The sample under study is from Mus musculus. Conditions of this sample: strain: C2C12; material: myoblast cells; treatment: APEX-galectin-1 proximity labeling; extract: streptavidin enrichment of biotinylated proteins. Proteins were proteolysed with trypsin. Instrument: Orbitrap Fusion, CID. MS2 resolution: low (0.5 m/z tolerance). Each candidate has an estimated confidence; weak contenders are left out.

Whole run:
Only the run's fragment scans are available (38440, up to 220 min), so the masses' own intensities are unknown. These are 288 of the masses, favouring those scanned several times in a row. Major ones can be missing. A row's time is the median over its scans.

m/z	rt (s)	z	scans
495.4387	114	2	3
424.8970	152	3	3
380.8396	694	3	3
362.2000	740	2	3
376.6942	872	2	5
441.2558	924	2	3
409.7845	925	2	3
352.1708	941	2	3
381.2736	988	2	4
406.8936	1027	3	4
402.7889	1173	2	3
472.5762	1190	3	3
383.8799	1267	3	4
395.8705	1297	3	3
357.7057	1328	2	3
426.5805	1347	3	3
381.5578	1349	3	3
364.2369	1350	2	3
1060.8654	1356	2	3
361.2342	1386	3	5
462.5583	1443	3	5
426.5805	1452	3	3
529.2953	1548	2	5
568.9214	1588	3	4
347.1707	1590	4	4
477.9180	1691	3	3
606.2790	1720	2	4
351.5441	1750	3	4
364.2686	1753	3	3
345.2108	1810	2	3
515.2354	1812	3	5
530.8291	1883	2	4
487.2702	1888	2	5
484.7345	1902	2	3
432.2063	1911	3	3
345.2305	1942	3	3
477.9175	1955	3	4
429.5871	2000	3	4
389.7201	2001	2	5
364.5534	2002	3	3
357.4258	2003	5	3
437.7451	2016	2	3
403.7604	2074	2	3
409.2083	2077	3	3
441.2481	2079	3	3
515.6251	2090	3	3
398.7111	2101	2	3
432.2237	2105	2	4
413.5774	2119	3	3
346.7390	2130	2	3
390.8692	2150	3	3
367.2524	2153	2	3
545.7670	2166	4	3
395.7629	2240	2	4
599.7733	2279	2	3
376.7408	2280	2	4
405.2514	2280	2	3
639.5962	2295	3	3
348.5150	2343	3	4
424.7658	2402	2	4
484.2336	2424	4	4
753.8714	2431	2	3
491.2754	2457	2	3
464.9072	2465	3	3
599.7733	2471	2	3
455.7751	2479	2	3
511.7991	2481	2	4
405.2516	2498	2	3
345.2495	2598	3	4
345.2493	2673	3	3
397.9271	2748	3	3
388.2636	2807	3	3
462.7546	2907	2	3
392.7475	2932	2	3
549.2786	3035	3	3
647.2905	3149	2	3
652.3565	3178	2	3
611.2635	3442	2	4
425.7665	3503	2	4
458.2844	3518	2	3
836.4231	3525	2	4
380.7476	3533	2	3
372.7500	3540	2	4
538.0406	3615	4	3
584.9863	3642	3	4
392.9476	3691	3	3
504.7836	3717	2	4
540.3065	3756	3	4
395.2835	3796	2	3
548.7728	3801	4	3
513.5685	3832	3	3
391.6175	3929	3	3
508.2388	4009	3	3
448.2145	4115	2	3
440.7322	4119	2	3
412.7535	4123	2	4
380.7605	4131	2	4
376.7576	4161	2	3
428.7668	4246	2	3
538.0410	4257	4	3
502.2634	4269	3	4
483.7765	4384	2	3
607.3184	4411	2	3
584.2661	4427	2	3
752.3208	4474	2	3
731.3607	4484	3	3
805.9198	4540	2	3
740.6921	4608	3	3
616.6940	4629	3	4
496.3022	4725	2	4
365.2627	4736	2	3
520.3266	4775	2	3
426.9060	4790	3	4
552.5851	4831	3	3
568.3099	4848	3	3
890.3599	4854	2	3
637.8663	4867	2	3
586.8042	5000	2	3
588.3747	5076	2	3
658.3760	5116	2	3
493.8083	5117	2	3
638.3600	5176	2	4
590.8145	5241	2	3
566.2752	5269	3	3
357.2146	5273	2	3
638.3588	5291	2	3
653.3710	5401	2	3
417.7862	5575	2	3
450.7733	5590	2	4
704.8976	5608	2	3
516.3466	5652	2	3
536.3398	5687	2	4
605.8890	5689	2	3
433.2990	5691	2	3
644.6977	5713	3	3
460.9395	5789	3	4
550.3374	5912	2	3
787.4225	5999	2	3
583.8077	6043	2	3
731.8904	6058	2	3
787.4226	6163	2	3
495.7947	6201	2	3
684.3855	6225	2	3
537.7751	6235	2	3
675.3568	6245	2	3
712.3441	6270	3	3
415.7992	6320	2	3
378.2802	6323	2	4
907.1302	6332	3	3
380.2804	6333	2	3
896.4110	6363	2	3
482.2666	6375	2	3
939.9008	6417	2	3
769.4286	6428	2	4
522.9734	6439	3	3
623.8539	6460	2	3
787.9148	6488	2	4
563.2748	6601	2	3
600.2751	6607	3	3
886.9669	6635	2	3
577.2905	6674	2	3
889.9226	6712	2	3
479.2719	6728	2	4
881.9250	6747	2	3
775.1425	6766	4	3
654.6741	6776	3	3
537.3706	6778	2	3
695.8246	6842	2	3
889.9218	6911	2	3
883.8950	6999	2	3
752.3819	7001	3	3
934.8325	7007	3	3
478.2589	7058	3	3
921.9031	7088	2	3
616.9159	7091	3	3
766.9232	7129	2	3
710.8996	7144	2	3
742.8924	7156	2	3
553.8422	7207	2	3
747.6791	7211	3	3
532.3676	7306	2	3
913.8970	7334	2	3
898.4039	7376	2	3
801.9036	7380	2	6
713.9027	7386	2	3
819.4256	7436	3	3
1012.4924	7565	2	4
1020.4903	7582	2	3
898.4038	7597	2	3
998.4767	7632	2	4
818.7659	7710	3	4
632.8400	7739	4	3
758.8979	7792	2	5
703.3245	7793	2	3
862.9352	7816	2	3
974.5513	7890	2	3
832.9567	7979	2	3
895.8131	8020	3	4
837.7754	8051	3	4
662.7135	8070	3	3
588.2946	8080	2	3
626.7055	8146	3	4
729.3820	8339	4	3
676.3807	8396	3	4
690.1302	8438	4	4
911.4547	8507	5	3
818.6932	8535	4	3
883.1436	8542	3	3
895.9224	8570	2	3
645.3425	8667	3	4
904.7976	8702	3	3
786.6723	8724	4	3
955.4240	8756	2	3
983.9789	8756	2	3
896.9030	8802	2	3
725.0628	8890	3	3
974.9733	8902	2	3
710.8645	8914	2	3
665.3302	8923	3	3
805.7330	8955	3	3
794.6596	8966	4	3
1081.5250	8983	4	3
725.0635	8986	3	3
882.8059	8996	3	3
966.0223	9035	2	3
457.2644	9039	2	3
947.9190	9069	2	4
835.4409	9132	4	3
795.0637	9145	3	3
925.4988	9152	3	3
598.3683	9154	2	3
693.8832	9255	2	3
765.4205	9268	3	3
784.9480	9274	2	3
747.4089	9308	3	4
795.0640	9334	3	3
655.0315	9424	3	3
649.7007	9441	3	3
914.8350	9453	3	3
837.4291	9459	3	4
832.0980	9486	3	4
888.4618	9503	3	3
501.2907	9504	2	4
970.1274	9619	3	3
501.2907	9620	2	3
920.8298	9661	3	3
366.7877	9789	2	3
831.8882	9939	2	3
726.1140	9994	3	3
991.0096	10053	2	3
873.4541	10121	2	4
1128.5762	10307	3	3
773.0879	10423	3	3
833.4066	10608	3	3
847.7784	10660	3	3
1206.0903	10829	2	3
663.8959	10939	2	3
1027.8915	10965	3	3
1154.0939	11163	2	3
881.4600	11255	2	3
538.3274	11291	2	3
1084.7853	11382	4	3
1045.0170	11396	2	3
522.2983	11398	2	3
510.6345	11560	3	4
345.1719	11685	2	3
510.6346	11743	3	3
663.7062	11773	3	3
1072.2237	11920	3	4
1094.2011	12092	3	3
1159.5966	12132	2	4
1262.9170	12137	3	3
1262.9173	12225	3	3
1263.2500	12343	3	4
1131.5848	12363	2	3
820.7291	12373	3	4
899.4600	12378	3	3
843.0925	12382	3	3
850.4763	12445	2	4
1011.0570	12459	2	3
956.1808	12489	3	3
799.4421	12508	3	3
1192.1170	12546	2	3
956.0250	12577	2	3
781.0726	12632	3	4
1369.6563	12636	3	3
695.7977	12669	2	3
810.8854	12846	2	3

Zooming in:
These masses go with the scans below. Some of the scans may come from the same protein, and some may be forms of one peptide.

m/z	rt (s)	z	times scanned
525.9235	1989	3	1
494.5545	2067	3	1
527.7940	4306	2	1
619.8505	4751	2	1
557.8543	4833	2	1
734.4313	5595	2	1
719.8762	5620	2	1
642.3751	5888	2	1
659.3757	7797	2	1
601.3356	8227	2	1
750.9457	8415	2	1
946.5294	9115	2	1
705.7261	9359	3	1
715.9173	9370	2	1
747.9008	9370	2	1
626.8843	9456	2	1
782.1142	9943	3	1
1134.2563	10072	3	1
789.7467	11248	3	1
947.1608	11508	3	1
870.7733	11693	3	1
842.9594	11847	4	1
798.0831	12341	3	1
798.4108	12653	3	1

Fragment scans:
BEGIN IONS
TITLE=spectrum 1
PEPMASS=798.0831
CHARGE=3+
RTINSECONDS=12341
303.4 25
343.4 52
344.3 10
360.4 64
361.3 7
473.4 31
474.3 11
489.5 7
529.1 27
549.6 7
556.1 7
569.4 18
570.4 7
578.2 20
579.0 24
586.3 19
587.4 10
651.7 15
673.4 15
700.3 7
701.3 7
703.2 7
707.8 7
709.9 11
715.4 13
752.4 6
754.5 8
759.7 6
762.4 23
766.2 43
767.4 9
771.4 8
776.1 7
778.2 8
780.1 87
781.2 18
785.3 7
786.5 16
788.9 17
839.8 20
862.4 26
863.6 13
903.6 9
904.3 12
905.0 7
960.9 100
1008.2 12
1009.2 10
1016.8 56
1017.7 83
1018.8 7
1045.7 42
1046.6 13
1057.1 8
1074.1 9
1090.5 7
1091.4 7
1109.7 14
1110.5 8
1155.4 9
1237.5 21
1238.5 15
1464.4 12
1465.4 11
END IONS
Proposed peptides:
1. (tmt)-IPESGGDNGVFDIFELIGGAR 0.99
Protein: Thrombospondin-1 (Thbs1, P35441)
Ions assigned:
303.4  y3
360.4  y4
473.4  y5
586.3  y6
715.4  y7
862.4  y8
1090.5  y10
754.5  y14^2
343.4  b1
529.1  b9^2
578.2  b10^2
766.2  b13^2
839.8  b14^2
904.3  b15^2
960.9  b16^2
1045.7  b18^2
1074.1  b19^2
1109.7  b20^2
752.4  b6-H2O
700.3  b12-H2O^2
1008.2  b17-H2O^2
1016.8  b17^2 or y20-H2O^2
361.3  y4 M+1
474.3  y5 M+1
587.4  y6 M+1
863.6  y8 M+1

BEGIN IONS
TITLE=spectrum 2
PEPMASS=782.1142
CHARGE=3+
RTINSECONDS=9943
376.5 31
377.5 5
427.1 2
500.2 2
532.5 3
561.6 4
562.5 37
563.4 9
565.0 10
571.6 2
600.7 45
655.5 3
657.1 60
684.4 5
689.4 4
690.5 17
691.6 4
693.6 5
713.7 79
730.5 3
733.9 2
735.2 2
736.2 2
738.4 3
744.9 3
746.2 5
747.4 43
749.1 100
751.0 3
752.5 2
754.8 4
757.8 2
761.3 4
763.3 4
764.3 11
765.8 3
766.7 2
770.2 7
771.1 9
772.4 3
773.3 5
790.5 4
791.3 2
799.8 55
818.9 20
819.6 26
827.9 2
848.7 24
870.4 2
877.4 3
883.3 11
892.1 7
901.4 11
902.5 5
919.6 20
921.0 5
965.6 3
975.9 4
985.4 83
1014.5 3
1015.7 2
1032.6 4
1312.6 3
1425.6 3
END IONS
Proposed peptides:
1. (tmt)-QQVVSVEEALLATGQWK(tmt) 0.99
Protein: Thrombospondin-1 (Thbs1, P35441)
Ions assigned:
376.5  y1
562.5  y2
690.5  y3
747.4  y4
848.7  y5
919.6  y6
1032.6  y7
684.4  b4
600.7  b9^2
657.1  b10^2
713.7  b11^2
749.1  b12^2
799.8  b13^2
892.1  b15^2
985.4  b16^2
730.5  y4-NH3
901.4  y6-H2O
818.9  b14-H2O^2
883.3  b15-H2O^2
377.5  y1 M+1
563.4  y2 M+1
691.6  y3 M+1

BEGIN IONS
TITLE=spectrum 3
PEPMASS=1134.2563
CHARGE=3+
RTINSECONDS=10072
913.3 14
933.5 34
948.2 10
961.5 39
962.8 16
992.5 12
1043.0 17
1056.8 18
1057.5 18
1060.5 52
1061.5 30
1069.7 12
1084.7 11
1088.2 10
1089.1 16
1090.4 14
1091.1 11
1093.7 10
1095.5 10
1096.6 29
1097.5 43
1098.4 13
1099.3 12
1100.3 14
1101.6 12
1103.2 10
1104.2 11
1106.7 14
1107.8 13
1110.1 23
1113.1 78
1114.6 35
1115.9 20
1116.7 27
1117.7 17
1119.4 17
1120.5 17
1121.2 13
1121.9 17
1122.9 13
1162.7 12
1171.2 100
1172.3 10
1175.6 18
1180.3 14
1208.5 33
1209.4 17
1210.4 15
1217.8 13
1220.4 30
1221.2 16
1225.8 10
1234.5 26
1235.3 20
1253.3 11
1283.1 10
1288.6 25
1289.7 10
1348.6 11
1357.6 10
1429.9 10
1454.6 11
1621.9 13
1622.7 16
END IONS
Proposed peptides:
1. (tmt)-AQLYIDC(cam)DK(tmt)MESAELDVPIQSIFTR 0.90
Protein: Thrombospondin-1 (Thbs1, P35441)
Ions assigned:
961.5  y8
1060.5  y9
1175.6  y10
1288.6  y11
1097.5  y17^2
1234.5  y19^2
1348.6  y21^2
933.5  b6
1208.5  b8
992.5  b13^2
1171.2  b16^2
1061.5  y9 M+1
1209.4  b8 M+1
1289.7  y11 M+1

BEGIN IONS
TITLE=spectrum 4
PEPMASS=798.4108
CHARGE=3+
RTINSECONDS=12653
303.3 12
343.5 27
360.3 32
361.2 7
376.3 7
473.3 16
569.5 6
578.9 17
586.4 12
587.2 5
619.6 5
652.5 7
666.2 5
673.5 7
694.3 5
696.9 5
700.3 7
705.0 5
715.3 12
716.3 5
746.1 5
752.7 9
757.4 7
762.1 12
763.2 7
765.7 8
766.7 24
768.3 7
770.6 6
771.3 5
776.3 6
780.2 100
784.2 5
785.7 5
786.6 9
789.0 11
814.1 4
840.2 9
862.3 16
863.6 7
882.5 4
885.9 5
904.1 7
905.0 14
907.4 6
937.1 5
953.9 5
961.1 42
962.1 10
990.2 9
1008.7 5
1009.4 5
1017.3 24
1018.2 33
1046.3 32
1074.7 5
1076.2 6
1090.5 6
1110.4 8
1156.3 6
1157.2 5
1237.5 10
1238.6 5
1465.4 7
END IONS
Relative to scan 1, the neutral mass is about 0.98 Da heavier. Shared peaks include scan 1's b16^2, y3, y4, y5, y6, y7, y8 and y10.
Proposed peptides:
1. (tmt)-IPESGGDN(deam)GVFDIFELIGGAR 0.90
Protein: Thrombospondin-1 (Thbs1, P35441)
Ions assigned:
303.3  y3
360.3  y4
473.3  y5
586.4  y6
715.3  y7
862.3  y8
1090.5  y10
1237.5  y11
619.6  y11^2
578.9  b10^2
652.5  b11^2
766.7  b13^2
840.2  b14^2
961.1  b16^2
1046.3  b18^2
1074.7  b19^2
1110.4  b20^2
757.4  b13-H2O^2
361.2  y4 M+1
587.2  y6 M+1
716.3  y7 M+1
1238.6  y11 M+1

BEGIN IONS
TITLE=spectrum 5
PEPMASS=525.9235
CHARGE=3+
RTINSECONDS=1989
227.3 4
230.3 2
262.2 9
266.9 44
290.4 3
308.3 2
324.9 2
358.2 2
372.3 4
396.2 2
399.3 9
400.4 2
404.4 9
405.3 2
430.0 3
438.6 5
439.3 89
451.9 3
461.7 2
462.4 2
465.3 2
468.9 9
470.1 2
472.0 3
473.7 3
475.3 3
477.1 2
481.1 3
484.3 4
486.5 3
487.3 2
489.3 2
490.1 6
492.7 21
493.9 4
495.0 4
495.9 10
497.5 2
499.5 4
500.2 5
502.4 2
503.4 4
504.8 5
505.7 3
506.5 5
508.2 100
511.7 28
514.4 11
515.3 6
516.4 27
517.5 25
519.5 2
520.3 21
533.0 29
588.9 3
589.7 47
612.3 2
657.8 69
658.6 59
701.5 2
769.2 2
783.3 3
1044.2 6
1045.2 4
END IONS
Proposed peptides:
1. TC(cam)HIQEC(cam)DK(tmt)R 0.99
Protein: Thrombospondin-1 (Thbs1, P35441)
Ions assigned:
266.9  y2^2
404.4  y4^2
468.9  y5^2
533.0  y6^2
589.7  y7^2
657.8  y8^2
439.3  y8^3
492.7  y9^3
262.2  b2
399.3  b3
769.2  b6
465.3  b7^2
1044.2  b8
701.5  b9^2
514.4  y2-H2O or b8-NH3^2
520.3  prec-H2O^3
400.4  b3 M+1
1045.2  b8 M+1

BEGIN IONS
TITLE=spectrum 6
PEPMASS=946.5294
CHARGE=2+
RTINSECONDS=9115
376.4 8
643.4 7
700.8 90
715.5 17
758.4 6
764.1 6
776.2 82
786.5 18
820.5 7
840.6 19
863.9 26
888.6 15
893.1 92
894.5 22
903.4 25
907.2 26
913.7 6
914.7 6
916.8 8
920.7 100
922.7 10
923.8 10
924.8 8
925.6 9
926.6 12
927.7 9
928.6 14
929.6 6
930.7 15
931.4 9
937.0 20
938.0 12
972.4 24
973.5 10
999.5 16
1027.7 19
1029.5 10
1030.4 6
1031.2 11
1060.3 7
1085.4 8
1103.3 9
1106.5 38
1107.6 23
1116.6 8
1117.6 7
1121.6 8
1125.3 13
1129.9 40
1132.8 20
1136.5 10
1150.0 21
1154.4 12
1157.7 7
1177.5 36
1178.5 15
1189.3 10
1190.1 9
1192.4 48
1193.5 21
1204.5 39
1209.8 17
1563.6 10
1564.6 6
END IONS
Proposed peptides:
1. IVEPYIAWGYPNLK(tmt) 0.99
Protein: Large ribosomal subunit protein uL30 (Rpl7, P14148)
Ions assigned:
376.4  y1
700.8  y4
920.7  y6
1106.5  y7
1177.5  y8
776.2  y11^2
840.6  y12^2
715.5  b6
786.5  b7
972.4  b8
1029.5  b9
1192.4  b10
758.4  a7
973.5  b8 M+1
1030.4  b9 M+1
1107.6  y7 M+1
1178.5  y8 M+1
1193.5  b10 M+1

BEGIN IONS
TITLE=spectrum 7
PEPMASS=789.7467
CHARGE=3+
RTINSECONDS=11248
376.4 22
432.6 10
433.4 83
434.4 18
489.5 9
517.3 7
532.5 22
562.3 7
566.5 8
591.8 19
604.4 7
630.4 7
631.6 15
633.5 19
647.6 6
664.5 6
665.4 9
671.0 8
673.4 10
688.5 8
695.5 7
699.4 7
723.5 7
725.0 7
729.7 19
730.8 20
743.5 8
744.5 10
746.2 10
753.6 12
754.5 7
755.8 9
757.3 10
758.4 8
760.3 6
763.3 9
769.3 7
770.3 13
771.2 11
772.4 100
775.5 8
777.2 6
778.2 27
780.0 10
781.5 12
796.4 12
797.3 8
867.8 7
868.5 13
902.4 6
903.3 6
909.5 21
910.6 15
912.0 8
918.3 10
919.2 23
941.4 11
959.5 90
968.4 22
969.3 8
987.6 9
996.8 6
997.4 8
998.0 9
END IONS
Proposed peptides:
1. FGIIC(cam)MEDLIHEIYTVGK(tmt) 0.99
Protein: Large ribosomal subunit protein uL30 (Rpl7, P14148)
Ions assigned:
376.4  y1
433.4  y2
532.5  y3
633.5  y4
796.4  y5
665.4  b11^2
996.8  b17^2
909.5  y6 or b15-H2O^2
434.4  y2 M+1
797.3  y5 M+1

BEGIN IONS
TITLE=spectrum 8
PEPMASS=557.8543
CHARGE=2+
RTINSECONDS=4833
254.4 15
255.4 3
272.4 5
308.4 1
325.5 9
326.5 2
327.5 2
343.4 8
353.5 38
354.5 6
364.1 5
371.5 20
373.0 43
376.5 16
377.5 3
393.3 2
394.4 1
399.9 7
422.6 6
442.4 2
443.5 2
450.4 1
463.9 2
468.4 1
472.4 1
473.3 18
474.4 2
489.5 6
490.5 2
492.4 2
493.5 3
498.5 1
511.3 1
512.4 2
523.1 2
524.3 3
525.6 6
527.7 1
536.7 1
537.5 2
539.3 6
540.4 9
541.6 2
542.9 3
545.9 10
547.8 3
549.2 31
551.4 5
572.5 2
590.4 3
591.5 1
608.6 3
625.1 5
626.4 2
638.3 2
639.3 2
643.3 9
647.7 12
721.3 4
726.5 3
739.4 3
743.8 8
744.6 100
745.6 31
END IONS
Proposed peptides:
1. VATVPGTLK(tmt) 0.99
Protein: Large ribosomal subunit protein uL30 (Rpl7, P14148)
Ions assigned:
376.5  y1
489.5  y2
647.7  y4
744.6  y5
373.0  y5^2
272.4  b3
371.5  b4
525.6  b6
254.4  b3-H2O
353.5  b4-H2O
343.4  a4
549.2  prec-H2O^2
354.5  b4-H2O M+1
377.5  y1 M+1
490.5  y2 M+1
745.6  y5 M+1

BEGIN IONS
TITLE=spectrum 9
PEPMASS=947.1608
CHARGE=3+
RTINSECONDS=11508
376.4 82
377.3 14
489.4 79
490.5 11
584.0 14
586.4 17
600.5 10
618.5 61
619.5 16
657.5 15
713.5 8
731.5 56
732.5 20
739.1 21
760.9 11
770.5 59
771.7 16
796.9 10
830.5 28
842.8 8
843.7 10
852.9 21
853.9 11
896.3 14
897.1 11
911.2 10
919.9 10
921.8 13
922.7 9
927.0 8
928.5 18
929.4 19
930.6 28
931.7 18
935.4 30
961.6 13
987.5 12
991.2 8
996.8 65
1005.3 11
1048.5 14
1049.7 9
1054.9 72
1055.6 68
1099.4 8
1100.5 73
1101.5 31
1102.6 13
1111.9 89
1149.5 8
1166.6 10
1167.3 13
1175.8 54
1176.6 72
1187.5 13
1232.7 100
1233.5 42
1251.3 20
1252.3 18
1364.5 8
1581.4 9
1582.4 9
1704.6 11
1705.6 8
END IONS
Proposed peptides:
1. (tmt)-DLQAIC(cam)GLSC(cam)DELSSMVLELK(tmt) 0.99
Protein: Thrombospondin-1 (Thbs1, P35441)
Ions assigned:
376.4  y1
489.4  y2
618.5  y3
731.5  y4
830.5  y5
961.6  y6
927.0  y14^2
586.4  b3
657.5  b4
770.5  b5
930.6  b6
987.5  b7
852.9  b13^2
1054.9  b17^2
1111.9  b18^2
1175.8  b19^2
1232.7  b20^2
600.5  y3-H2O
713.5  y4-H2O
996.8  b16-H2O^2
1167.3  b19-H2O^2
377.3  y1 M+1
490.5  y2 M+1
619.5  y3 M+1
732.5  y4 M+1
771.7  b5 M+1
931.7  b6 M+1

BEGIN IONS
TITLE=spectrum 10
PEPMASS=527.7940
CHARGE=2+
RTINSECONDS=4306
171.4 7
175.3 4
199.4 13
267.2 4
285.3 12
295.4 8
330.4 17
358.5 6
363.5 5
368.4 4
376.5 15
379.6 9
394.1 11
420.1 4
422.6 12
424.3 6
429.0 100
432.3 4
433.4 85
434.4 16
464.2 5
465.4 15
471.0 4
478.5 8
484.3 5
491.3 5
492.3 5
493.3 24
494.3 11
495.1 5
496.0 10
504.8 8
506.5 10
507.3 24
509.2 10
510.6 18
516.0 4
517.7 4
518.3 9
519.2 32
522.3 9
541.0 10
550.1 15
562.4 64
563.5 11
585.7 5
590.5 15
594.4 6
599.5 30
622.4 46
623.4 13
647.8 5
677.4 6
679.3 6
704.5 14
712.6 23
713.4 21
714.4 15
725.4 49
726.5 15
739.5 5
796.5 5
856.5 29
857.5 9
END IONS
Proposed peptides:
1. VVMYEGK(tmt) 0.99
Protein: Thrombospondin-1 (Thbs1, P35441)
Ions assigned:
376.5  y1
433.4  y2
562.4  y3
725.4  y4
856.5  y5
429.0  y5^2
478.5  y6^2
199.4  b2
330.4  b3
493.3  b4
622.4  b5
679.3  b6
594.4  a5
519.2  prec-H2O^2
434.4  y2 M+1
563.5  y3 M+1
623.4  b5 M+1
726.5  y4 M+1
857.5  y5 M+1

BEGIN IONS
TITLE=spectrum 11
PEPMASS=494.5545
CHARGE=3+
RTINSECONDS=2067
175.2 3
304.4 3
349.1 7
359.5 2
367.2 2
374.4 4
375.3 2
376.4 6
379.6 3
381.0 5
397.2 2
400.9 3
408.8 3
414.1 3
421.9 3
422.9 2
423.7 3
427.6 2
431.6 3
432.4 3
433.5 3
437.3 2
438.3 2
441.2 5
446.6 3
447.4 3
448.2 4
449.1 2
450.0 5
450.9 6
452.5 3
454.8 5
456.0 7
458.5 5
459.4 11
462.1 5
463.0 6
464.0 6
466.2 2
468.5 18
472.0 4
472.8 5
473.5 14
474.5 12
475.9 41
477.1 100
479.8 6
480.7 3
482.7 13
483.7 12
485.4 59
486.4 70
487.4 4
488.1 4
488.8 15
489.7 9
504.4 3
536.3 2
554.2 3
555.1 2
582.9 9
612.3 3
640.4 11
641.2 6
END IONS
Proposed peptides:
1. DSDGDGRGDAC(cam)K(tmt) 0.99
Protein: Thrombospondin-1 (Thbs1, P35441)
Ions assigned:
376.4  y1
536.3  y2
468.5  y6^2
582.9  y9^2
640.4  y10^2
473.5  b10^2
459.4  y6-H2O^2
488.8  prec-H2O^3

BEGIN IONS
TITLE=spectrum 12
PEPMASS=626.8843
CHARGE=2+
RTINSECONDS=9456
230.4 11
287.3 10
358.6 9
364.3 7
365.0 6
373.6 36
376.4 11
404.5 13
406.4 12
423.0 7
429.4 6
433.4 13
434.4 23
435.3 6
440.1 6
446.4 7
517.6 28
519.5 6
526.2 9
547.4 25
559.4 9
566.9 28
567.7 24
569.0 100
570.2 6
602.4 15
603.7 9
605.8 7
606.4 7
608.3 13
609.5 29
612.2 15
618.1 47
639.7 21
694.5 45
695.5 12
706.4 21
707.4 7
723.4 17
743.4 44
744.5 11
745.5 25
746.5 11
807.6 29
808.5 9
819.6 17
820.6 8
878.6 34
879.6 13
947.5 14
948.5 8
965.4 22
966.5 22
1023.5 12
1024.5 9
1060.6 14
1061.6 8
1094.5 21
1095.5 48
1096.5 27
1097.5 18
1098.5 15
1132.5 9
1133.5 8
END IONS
Proposed peptides:
1. (tmt)-GFIFLASLR 0.99
Protein: Thrombospondin-1 (Thbs1, P35441)
Ions assigned:
446.4  y4
559.4  y5
706.4  y6
819.6  y7
287.3  b1
434.4  b2
547.4  b3
694.5  b4
807.6  b5
878.6  b6
429.4  y4-NH3
947.5  b7-H2O
406.4  a2
519.5  a3
618.1  prec-H2O^2
435.3  b2 M+1
695.5  b4 M+1
707.4  y6 M+1
808.5  b5 M+1
820.6  y7 M+1
879.6  b6 M+1
948.5  b7-H2O M+1

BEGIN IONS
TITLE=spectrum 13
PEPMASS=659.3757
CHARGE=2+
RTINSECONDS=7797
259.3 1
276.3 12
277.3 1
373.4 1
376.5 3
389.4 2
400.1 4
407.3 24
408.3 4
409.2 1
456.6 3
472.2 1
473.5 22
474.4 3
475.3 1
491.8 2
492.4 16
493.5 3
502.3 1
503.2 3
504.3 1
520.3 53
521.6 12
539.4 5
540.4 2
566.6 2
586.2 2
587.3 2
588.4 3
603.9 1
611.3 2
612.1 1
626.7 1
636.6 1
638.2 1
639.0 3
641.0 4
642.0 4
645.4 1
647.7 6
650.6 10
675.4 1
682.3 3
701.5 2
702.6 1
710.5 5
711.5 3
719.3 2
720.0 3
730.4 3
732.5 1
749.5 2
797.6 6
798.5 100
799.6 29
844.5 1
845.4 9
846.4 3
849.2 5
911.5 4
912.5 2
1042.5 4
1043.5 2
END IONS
Proposed peptides:
1. FQMIPLDPK(tmt) 0.99
Protein: Thrombospondin-1 (Thbs1, P35441)
Ions assigned:
376.5  y1
473.5  y2
588.4  y3
798.5  y5
276.3  b2
407.3  b3
520.3  b4
730.4  b6
845.4  b7
503.2  b4-NH3
492.4  a4
650.6  prec-H2O^2
408.3  b3 M+1
474.4  y2 M+1
504.3  b4-NH3 M+1
799.6  y5 M+1
846.4  b7 M+1

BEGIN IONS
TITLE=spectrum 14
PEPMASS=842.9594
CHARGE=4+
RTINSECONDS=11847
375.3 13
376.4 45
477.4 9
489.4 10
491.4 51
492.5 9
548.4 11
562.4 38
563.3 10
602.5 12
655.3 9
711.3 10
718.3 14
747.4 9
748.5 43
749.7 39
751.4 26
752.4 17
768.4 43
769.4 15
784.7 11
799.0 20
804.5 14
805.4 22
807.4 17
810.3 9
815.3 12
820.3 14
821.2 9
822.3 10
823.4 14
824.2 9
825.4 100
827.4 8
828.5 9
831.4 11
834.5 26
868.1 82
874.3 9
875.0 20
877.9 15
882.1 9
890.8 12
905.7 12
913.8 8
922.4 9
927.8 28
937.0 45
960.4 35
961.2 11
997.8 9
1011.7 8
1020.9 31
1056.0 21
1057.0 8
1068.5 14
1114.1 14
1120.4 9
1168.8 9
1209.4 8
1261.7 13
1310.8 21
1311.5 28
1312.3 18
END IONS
Proposed peptides:
1. IENANLIPAVPDDK(tmt)FQDLLDAVWADK(tmt) 0.90
Protein: Thrombospondin-1 (Thbs1, P35441)
Ions assigned:
376.4  y1
491.4  y2
562.4  y3
748.5  y4
825.4  y12^2
868.1  y19^3
905.7  y20^3
655.3  b6
768.4  b7
1056.0  b17^2
1168.8  b19^2
1261.7  b21^2
1311.5  b22^2
751.4  b7-NH3
492.5  y2 M+1
563.3  y3 M+1
752.4  b7-NH3 M+1
769.4  b7 M+1

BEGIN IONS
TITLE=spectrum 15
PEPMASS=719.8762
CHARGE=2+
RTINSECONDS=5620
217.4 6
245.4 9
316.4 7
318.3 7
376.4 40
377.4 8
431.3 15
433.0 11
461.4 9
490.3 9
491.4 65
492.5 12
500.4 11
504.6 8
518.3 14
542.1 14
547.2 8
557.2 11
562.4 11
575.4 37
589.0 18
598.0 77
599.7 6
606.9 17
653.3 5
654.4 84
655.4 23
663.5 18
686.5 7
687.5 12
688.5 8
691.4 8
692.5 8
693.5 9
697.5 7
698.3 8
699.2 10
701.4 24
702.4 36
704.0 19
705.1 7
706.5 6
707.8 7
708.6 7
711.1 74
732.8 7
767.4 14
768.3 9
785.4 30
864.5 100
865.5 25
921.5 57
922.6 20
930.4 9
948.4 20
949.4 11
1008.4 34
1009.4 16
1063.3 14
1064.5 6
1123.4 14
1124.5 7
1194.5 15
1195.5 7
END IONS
Proposed peptides:
1. IMADSGPIYDK(tmt) 0.99
Protein: Thrombospondin-1 (Thbs1, P35441)
Ions assigned:
376.4  y1
491.4  y2
654.4  y3
864.5  y5
433.0  y5^2
921.5  y6
461.4  y6^2
1008.4  y7
1123.4  y8
562.4  y8^2
1194.5  y9
598.0  y9^2
663.5  y10^2
316.4  b3
431.3  b4
518.3  b5
575.4  b6
785.4  b8
948.4  b9
1063.3  b10
557.2  b6-H2O
930.4  b9-H2O
547.2  a6
767.4  y4 or b8-H2O
711.1  prec-H2O^2
377.4  y1 M+1
492.5  y2 M+1
655.4  y3 M+1
865.5  y5 M+1
922.6  y6 M+1
949.4  b9 M+1
1009.4  y7 M+1
1064.5  b10 M+1
1124.5  y8 M+1
1195.5  y9 M+1

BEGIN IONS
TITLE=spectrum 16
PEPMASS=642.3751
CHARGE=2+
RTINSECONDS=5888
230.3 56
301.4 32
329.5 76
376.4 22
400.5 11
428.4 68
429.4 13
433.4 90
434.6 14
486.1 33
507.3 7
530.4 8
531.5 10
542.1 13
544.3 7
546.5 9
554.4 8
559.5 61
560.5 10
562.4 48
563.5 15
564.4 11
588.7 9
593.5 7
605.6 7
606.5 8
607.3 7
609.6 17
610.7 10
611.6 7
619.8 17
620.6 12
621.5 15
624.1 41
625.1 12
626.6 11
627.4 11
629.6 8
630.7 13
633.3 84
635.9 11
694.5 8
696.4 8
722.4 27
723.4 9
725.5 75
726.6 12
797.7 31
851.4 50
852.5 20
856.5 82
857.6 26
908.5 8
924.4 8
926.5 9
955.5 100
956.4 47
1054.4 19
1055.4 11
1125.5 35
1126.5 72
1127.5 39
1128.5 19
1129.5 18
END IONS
Compared with scan 10, this peptide measures about 229.16 Da heavier. The peaks in common include that scan's y1, y2, y3, y4 and y5. Shifted by that mass: that scan's b2 to 428.4, b3 to 559.5, b4 to 722.4, b5 to 851.4, b6 to 908.5.
Proposed peptides:
1. (tmt)-VVMYEGK(tmt) 0.99
Protein: Thrombospondin-1 (Thbs1, P35441)
Ions assigned:
376.4  y1
433.4  y2
562.4  y3
725.5  y4
856.5  y5
955.5  y6
329.5  b1
428.4  b2
559.5  b3
722.4  b4
851.4  b5
908.5  b6
544.3  y3-H2O
301.4  a1
400.5  a2
531.5  a3
694.5  a4
633.3  prec-H2O^2
429.4  b2 M+1
434.6  y2 M+1
560.5  b3 M+1
563.5  y3 M+1
723.4  b4 M+1
726.6  y4 M+1
852.5  b5 M+1
857.6  y5 M+1
956.4  y6 M+1

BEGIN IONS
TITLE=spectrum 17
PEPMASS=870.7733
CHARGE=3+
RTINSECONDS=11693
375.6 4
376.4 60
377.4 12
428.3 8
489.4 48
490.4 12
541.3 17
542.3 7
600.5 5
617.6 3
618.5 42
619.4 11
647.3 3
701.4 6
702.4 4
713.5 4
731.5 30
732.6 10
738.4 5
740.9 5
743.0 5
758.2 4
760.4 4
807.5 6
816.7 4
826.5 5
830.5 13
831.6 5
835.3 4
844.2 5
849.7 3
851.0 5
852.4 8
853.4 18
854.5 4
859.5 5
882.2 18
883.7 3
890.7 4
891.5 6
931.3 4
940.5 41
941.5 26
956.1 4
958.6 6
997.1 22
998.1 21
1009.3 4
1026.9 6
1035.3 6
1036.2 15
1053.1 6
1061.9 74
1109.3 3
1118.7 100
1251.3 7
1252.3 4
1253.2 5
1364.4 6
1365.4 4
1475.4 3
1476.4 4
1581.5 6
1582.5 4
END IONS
Compared with scan 9, the neutral mass is about 229.16 Da lighter. The peaks in common include that scan's y1, y2, y3, y4 and y5. Moved by the same mass, divided by the ion's charge: scan 9's b4 to 428.3, b5 to 541.3, b6 to 701.4, b18^2 to 997.1.
Proposed peptides:
1. DLQAIC(cam)GLSC(cam)DELSSMVLELK(tmt) 0.99
Protein: Thrombospondin-1 (Thbs1, P35441)
Ions assigned:
376.4  y1
489.4  y2
618.5  y3
731.5  y4
830.5  y5
428.3  b4
541.3  b5
701.4  b6
958.6  b9
617.6  b11^2
997.1  b18^2
1061.9  b19^2
600.5  y3-H2O
713.5  y4-H2O
853.4  b8-H2O
882.2  b16-H2O^2
940.5  b17^2 or b9-H2O
377.4  y1 M+1
490.4  y2 M+1
542.3  b5 M+1
619.4  y3 M+1
732.6  y4 M+1
831.6  y5 M+1

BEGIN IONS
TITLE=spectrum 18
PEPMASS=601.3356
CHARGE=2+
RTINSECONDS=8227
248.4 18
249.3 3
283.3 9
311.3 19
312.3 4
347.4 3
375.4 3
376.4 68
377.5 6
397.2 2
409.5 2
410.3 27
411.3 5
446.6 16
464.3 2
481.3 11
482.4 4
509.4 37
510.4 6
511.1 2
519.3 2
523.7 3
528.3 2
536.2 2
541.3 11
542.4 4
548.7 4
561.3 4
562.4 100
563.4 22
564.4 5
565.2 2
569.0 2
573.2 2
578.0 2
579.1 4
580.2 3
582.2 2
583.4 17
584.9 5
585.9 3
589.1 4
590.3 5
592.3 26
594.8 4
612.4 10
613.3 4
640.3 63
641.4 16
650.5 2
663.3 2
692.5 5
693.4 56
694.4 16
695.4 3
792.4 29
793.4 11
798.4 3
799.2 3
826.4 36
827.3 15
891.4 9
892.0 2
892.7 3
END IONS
Proposed peptides:
1. FYVVMWK(tmt) 0.99
Protein: Thrombospondin-1 (Thbs1, P35441) (or a close relative)
Ions assigned:
376.4  y1
562.4  y2
693.4  y3
792.4  y4
891.4  y5
446.6  y5^2
311.3  b2
410.3  b3
509.4  b4
640.3  b5
826.4  b6
283.3  a2
481.3  a4
612.4  a5
592.3  prec-H2O^2
377.5  y1 M+1
411.3  b3 M+1
510.4  b4 M+1
563.4  y2 M+1
641.4  b5 M+1
694.4  y3 M+1
793.4  y4 M+1
827.3  b6 M+1

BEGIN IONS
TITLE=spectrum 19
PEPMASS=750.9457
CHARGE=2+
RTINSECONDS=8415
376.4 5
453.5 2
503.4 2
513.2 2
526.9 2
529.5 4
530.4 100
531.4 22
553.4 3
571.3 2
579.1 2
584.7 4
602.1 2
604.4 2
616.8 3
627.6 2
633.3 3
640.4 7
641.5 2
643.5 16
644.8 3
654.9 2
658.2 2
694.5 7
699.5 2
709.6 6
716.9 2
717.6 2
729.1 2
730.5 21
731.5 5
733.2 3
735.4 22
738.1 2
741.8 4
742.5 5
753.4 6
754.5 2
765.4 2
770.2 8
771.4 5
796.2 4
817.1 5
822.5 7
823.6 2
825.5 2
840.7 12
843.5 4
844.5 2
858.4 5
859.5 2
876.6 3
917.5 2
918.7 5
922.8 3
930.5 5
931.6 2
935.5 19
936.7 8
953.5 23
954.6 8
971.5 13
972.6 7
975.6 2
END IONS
Proposed peptides:
1. AGTLDLSLSLPGK(tmt) 0.99
Protein: Thrombospondin-1 (Thbs1, P35441)
Ions assigned:
376.4  y1
530.4  y3
643.5  y4
730.5  y5
843.5  y6
930.5  y7
571.3  b6
858.4  b9
971.5  b10
553.4  b6-H2O
640.4  b7-H2O
753.4  b8-H2O
953.5  b10-H2O
531.4  y3 M+1
641.5  b7-H2O M+1
731.5  y5 M+1
754.5  b8-H2O M+1
844.5  y6 M+1
859.5  b9 M+1
931.6  y7 M+1
954.6  b10-H2O M+1
972.6  b10 M+1

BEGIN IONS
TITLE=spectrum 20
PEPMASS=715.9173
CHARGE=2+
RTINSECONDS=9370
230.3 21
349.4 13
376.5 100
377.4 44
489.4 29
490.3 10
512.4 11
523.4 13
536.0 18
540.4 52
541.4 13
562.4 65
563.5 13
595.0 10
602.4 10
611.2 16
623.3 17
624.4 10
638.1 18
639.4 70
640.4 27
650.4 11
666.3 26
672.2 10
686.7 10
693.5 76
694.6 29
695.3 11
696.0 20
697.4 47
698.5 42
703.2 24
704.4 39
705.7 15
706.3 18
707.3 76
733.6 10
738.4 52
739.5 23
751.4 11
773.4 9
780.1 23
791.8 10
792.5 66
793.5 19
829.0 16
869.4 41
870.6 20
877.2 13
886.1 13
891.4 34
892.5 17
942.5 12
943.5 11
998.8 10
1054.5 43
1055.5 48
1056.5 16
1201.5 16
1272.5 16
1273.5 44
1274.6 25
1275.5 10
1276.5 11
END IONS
Compared with scan 18, the neutral mass is about 229.16 Da heavier. Shared peaks include that scan's y1, y2, y3, y4 and y5. Moved by the same mass: scan 18's b2 to 540.4, b3 to 639.4, b4 to 738.4, b5 to 869.4, b6 to 1055.5.
Proposed peptides:
1. (tmt)-FYVVMWK(tmt) 0.99
Protein: Thrombospondin-1 (Thbs1, P35441) (or a close relative)
Ions assigned:
376.5  y1
562.4  y2
693.5  y3
792.5  y4
891.4  y5
1054.5  y6
540.4  b2
639.4  b3
738.4  b4
869.4  b5
1055.5  b6
349.4  a1
512.4  a2
611.2  a3
707.3  prec-H2O^2
541.4  b2 M+1
563.5  y2 M+1
640.4  b3 M+1
694.6  y3 M+1
739.5  b4 M+1
793.5  y4 M+1
870.6  b5 M+1
892.5  y5 M+1
1056.5  b6 M+1

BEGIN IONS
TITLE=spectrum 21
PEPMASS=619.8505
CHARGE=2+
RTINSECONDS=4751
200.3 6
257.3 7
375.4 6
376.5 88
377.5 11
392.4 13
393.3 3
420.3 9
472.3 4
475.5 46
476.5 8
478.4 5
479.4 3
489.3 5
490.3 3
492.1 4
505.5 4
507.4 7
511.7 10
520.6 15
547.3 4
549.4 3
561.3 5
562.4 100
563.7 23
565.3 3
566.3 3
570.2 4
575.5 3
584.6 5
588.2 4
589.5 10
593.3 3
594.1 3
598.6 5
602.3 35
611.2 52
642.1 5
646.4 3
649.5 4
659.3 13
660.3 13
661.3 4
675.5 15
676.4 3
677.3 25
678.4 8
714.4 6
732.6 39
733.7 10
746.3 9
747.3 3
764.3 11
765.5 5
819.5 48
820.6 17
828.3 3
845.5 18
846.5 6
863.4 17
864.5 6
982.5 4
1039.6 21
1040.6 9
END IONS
Proposed peptides:
1. AQGYSGLSVK(tmt) 0.99
Protein: Thrombospondin-1 (Thbs1, P35441)
Ions assigned:
376.5  y1
475.5  y2
562.4  y3
675.5  y4
732.6  y5
819.5  y6
982.5  y7
1039.6  y8
520.6  y8^2
200.3  b2
257.3  b3
420.3  b4
507.4  b5
677.3  b7
764.3  b8
863.4  b9
489.3  b5-H2O
547.3  b6-NH3
659.3  b7-H2O
746.3  b8-H2O
845.5  b9-H2O
392.4  a4
611.2  prec-H2O^2
377.5  y1 M+1
476.5  y2 M+1
676.4  y4 M+1
678.4  b7 M+1
733.7  y5 M+1
765.5  b8 M+1
820.6  y6 M+1
864.5  b9 M+1
1040.6  y8 M+1

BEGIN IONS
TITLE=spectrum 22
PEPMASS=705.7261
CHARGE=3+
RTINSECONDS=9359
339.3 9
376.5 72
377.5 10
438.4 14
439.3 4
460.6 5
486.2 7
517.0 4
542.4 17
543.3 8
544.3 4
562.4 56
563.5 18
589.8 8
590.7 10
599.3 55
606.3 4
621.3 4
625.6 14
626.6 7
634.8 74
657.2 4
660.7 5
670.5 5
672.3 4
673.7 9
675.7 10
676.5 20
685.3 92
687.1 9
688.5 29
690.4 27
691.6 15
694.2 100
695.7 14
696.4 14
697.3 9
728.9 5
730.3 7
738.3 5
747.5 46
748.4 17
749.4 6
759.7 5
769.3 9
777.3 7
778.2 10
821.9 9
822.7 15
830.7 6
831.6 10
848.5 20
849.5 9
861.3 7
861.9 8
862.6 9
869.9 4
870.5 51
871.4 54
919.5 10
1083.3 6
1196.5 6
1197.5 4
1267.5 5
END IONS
Against scan 2, the neutral mass is about 229.16 Da lighter. Shared peaks include that scan's y1, y2, y3, y4, y5 and y6. Shifted by that mass, divided by the ion's charge: scan 2's b11^2 to 599.3, b12^2 to 634.8, b13^2 to 685.3, b16^2 to 870.5.
Proposed peptides:
1. QQVVSVEEALLATGQWK(tmt) 0.99
Protein: Thrombospondin-1 (Thbs1, P35441)
Ions assigned:
376.5  y1
562.4  y2
690.4  y3
747.5  y4
848.5  y5
919.5  y6
517.0  y7^2
673.7  y10^2
599.3  b11^2
634.8  b12^2
685.3  b13^2
870.5  b16^2
728.9  y11-H2O^2
589.8  b11-H2O^2
625.6  b12-H2O^2
542.4  b10^2 or b5
377.5  y1 M+1
563.5  y2 M+1
748.4  y4 M+1
849.5  y5 M+1

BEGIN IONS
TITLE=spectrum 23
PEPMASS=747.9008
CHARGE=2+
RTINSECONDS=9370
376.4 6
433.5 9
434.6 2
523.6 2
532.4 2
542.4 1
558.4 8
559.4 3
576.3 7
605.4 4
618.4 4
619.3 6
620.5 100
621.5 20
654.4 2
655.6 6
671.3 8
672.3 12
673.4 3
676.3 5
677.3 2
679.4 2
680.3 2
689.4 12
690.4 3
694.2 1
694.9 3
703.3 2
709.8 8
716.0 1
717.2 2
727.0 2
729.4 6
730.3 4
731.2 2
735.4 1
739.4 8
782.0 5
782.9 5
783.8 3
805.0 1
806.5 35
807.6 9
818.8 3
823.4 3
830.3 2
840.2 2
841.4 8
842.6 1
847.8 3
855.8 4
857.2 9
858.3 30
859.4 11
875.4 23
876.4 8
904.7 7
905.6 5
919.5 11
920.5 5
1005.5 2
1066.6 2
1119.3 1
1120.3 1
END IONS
Proposed peptides:
1. EANNFLWPFK(tmt) 0.99
Protein: Large ribosomal subunit protein uL30 (Rpl7, P14148)
Ions assigned:
376.4  y1
620.5  y3
806.5  y4
919.5  y5
576.3  b5
689.4  b6
875.4  b7
671.3  b6-H2O
672.3  b6-NH3
621.5  y3 M+1
673.4  b6-NH3 M+1
690.4  b6 M+1
807.6  y4 M+1
876.4  b7 M+1
920.5  y5 M+1

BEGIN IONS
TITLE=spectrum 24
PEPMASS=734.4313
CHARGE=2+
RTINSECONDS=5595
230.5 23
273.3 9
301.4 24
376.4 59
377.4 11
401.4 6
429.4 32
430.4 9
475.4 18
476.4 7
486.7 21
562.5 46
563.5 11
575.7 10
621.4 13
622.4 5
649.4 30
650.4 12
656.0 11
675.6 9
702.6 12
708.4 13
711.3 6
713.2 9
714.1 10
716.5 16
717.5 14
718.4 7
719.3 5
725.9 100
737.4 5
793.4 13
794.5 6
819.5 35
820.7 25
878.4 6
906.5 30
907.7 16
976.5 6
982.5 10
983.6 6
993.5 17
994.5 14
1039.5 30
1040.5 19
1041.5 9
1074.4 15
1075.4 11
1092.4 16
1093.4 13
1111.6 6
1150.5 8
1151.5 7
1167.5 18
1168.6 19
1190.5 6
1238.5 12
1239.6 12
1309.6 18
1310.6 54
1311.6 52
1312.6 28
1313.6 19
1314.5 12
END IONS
Relative to scan 21, this peptide measures about 229.16 Da heavier. The peaks in common include that scan's y1, y2, y3, y4, y6, y7 and y8. Moved by the same mass: that scan's b2 to 429.4, b4 to 649.4, b7 to 906.5, b8 to 993.5, b9 to 1092.4.
Proposed peptides:
1. (tmt)-AQGYSGLSVK(tmt) 0.99
Protein: Thrombospondin-1 (Thbs1, P35441)
Ions assigned:
376.4  y1
475.4  y2
562.5  y3
675.6  y4
819.5  y6
982.5  y7
1039.5  y8
1167.5  y9
301.4  b1
429.4  b2
649.4  b4
793.4  b6
906.5  b7
993.5  b8
1092.4  b9
976.5  b8-NH3
273.3  a1
401.4  a2
621.4  a4
878.4  a7
377.4  y1 M+1
430.4  b2 M+1
476.4  y2 M+1
563.5  y3 M+1
650.4  b4 M+1
794.5  b6 M+1
907.7  b7 M+1
983.6  y7 M+1
1040.5  y8 M+1
1093.4  b9 M+1

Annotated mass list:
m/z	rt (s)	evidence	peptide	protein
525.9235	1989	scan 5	TC(cam)HIQEC(cam)DK(tmt)R	Thbs1
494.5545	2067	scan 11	DSDGDGRGDAC(cam)K(tmt)	Thbs1
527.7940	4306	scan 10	VVMYEGK(tmt)	Thbs1
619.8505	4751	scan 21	AQGYSGLSVK(tmt)	Thbs1
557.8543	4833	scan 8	VATVPGTLK(tmt)	Rpl7
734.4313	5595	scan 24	(tmt)-AQGYSGLSVK(tmt)	Thbs1
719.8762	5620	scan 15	IMADSGPIYDK(tmt)	Thbs1
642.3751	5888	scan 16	(tmt)-VVMYEGK(tmt)	Thbs1
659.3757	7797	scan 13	FQMIPLDPK(tmt)	Thbs1
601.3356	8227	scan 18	FYVVMWK(tmt)	Thbs1 (or a close relative)
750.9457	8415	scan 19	AGTLDLSLSLPGK(tmt)	Thbs1
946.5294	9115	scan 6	IVEPYIAWGYPNLK(tmt)	Rpl7
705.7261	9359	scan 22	QQVVSVEEALLATGQWK(tmt)	Thbs1
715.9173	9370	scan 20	(tmt)-FYVVMWK(tmt)	Thbs1 (or a close relative)
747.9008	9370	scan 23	EANNFLWPFK(tmt)	Rpl7
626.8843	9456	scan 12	(tmt)-GFIFLASLR	Thbs1
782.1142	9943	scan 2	(tmt)-QQVVSVEEALLATGQWK(tmt)	Thbs1
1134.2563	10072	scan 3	(tmt)-AQLYIDC(cam)DK(tmt)MESAELDVPIQSIFTR	Thbs1
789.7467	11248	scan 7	FGIIC(cam)MEDLIHEIYTVGK(tmt)	Rpl7
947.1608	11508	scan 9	(tmt)-DLQAIC(cam)GLSC(cam)DELSSMVLELK(tmt)	Thbs1
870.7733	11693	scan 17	DLQAIC(cam)GLSC(cam)DELSSMVLELK(tmt)	Thbs1
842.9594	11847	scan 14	IENANLIPAVPDDK(tmt)FQDLLDAVWADK(tmt)	Thbs1
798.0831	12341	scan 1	(tmt)-IPESGGDNGVFDIFELIGGAR	Thbs1
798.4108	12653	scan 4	(tmt)-IPESGGDN(deam)GVFDIFELIGGAR	Thbs1

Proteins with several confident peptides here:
- Scans 1, 2, 3, 4, 5, 9, 10, 11, 12, 13, 14, 15, 16, 17, 18, 19, 20, 21, 22 and 24: 14 peptides of Thrombospondin-1 (Thbs1, P35441). These scans cover residues 21-41, 61-95, 125-154, 165-189, 265-285, 422-431, 920-931, 960-968, 1035-1041, 1055-1064, 1123-1129 and 1131-1141 of its 1170 residues. 1 of the peptides could also come from a close relative.
- Scans 6, 7, 8 and 23: 4 peptides of Large ribosomal subunit protein uL30 (Rpl7, P14148). These scans cover residues 11-19, 157-170, 204-221 and 225-234 of its 270 residues.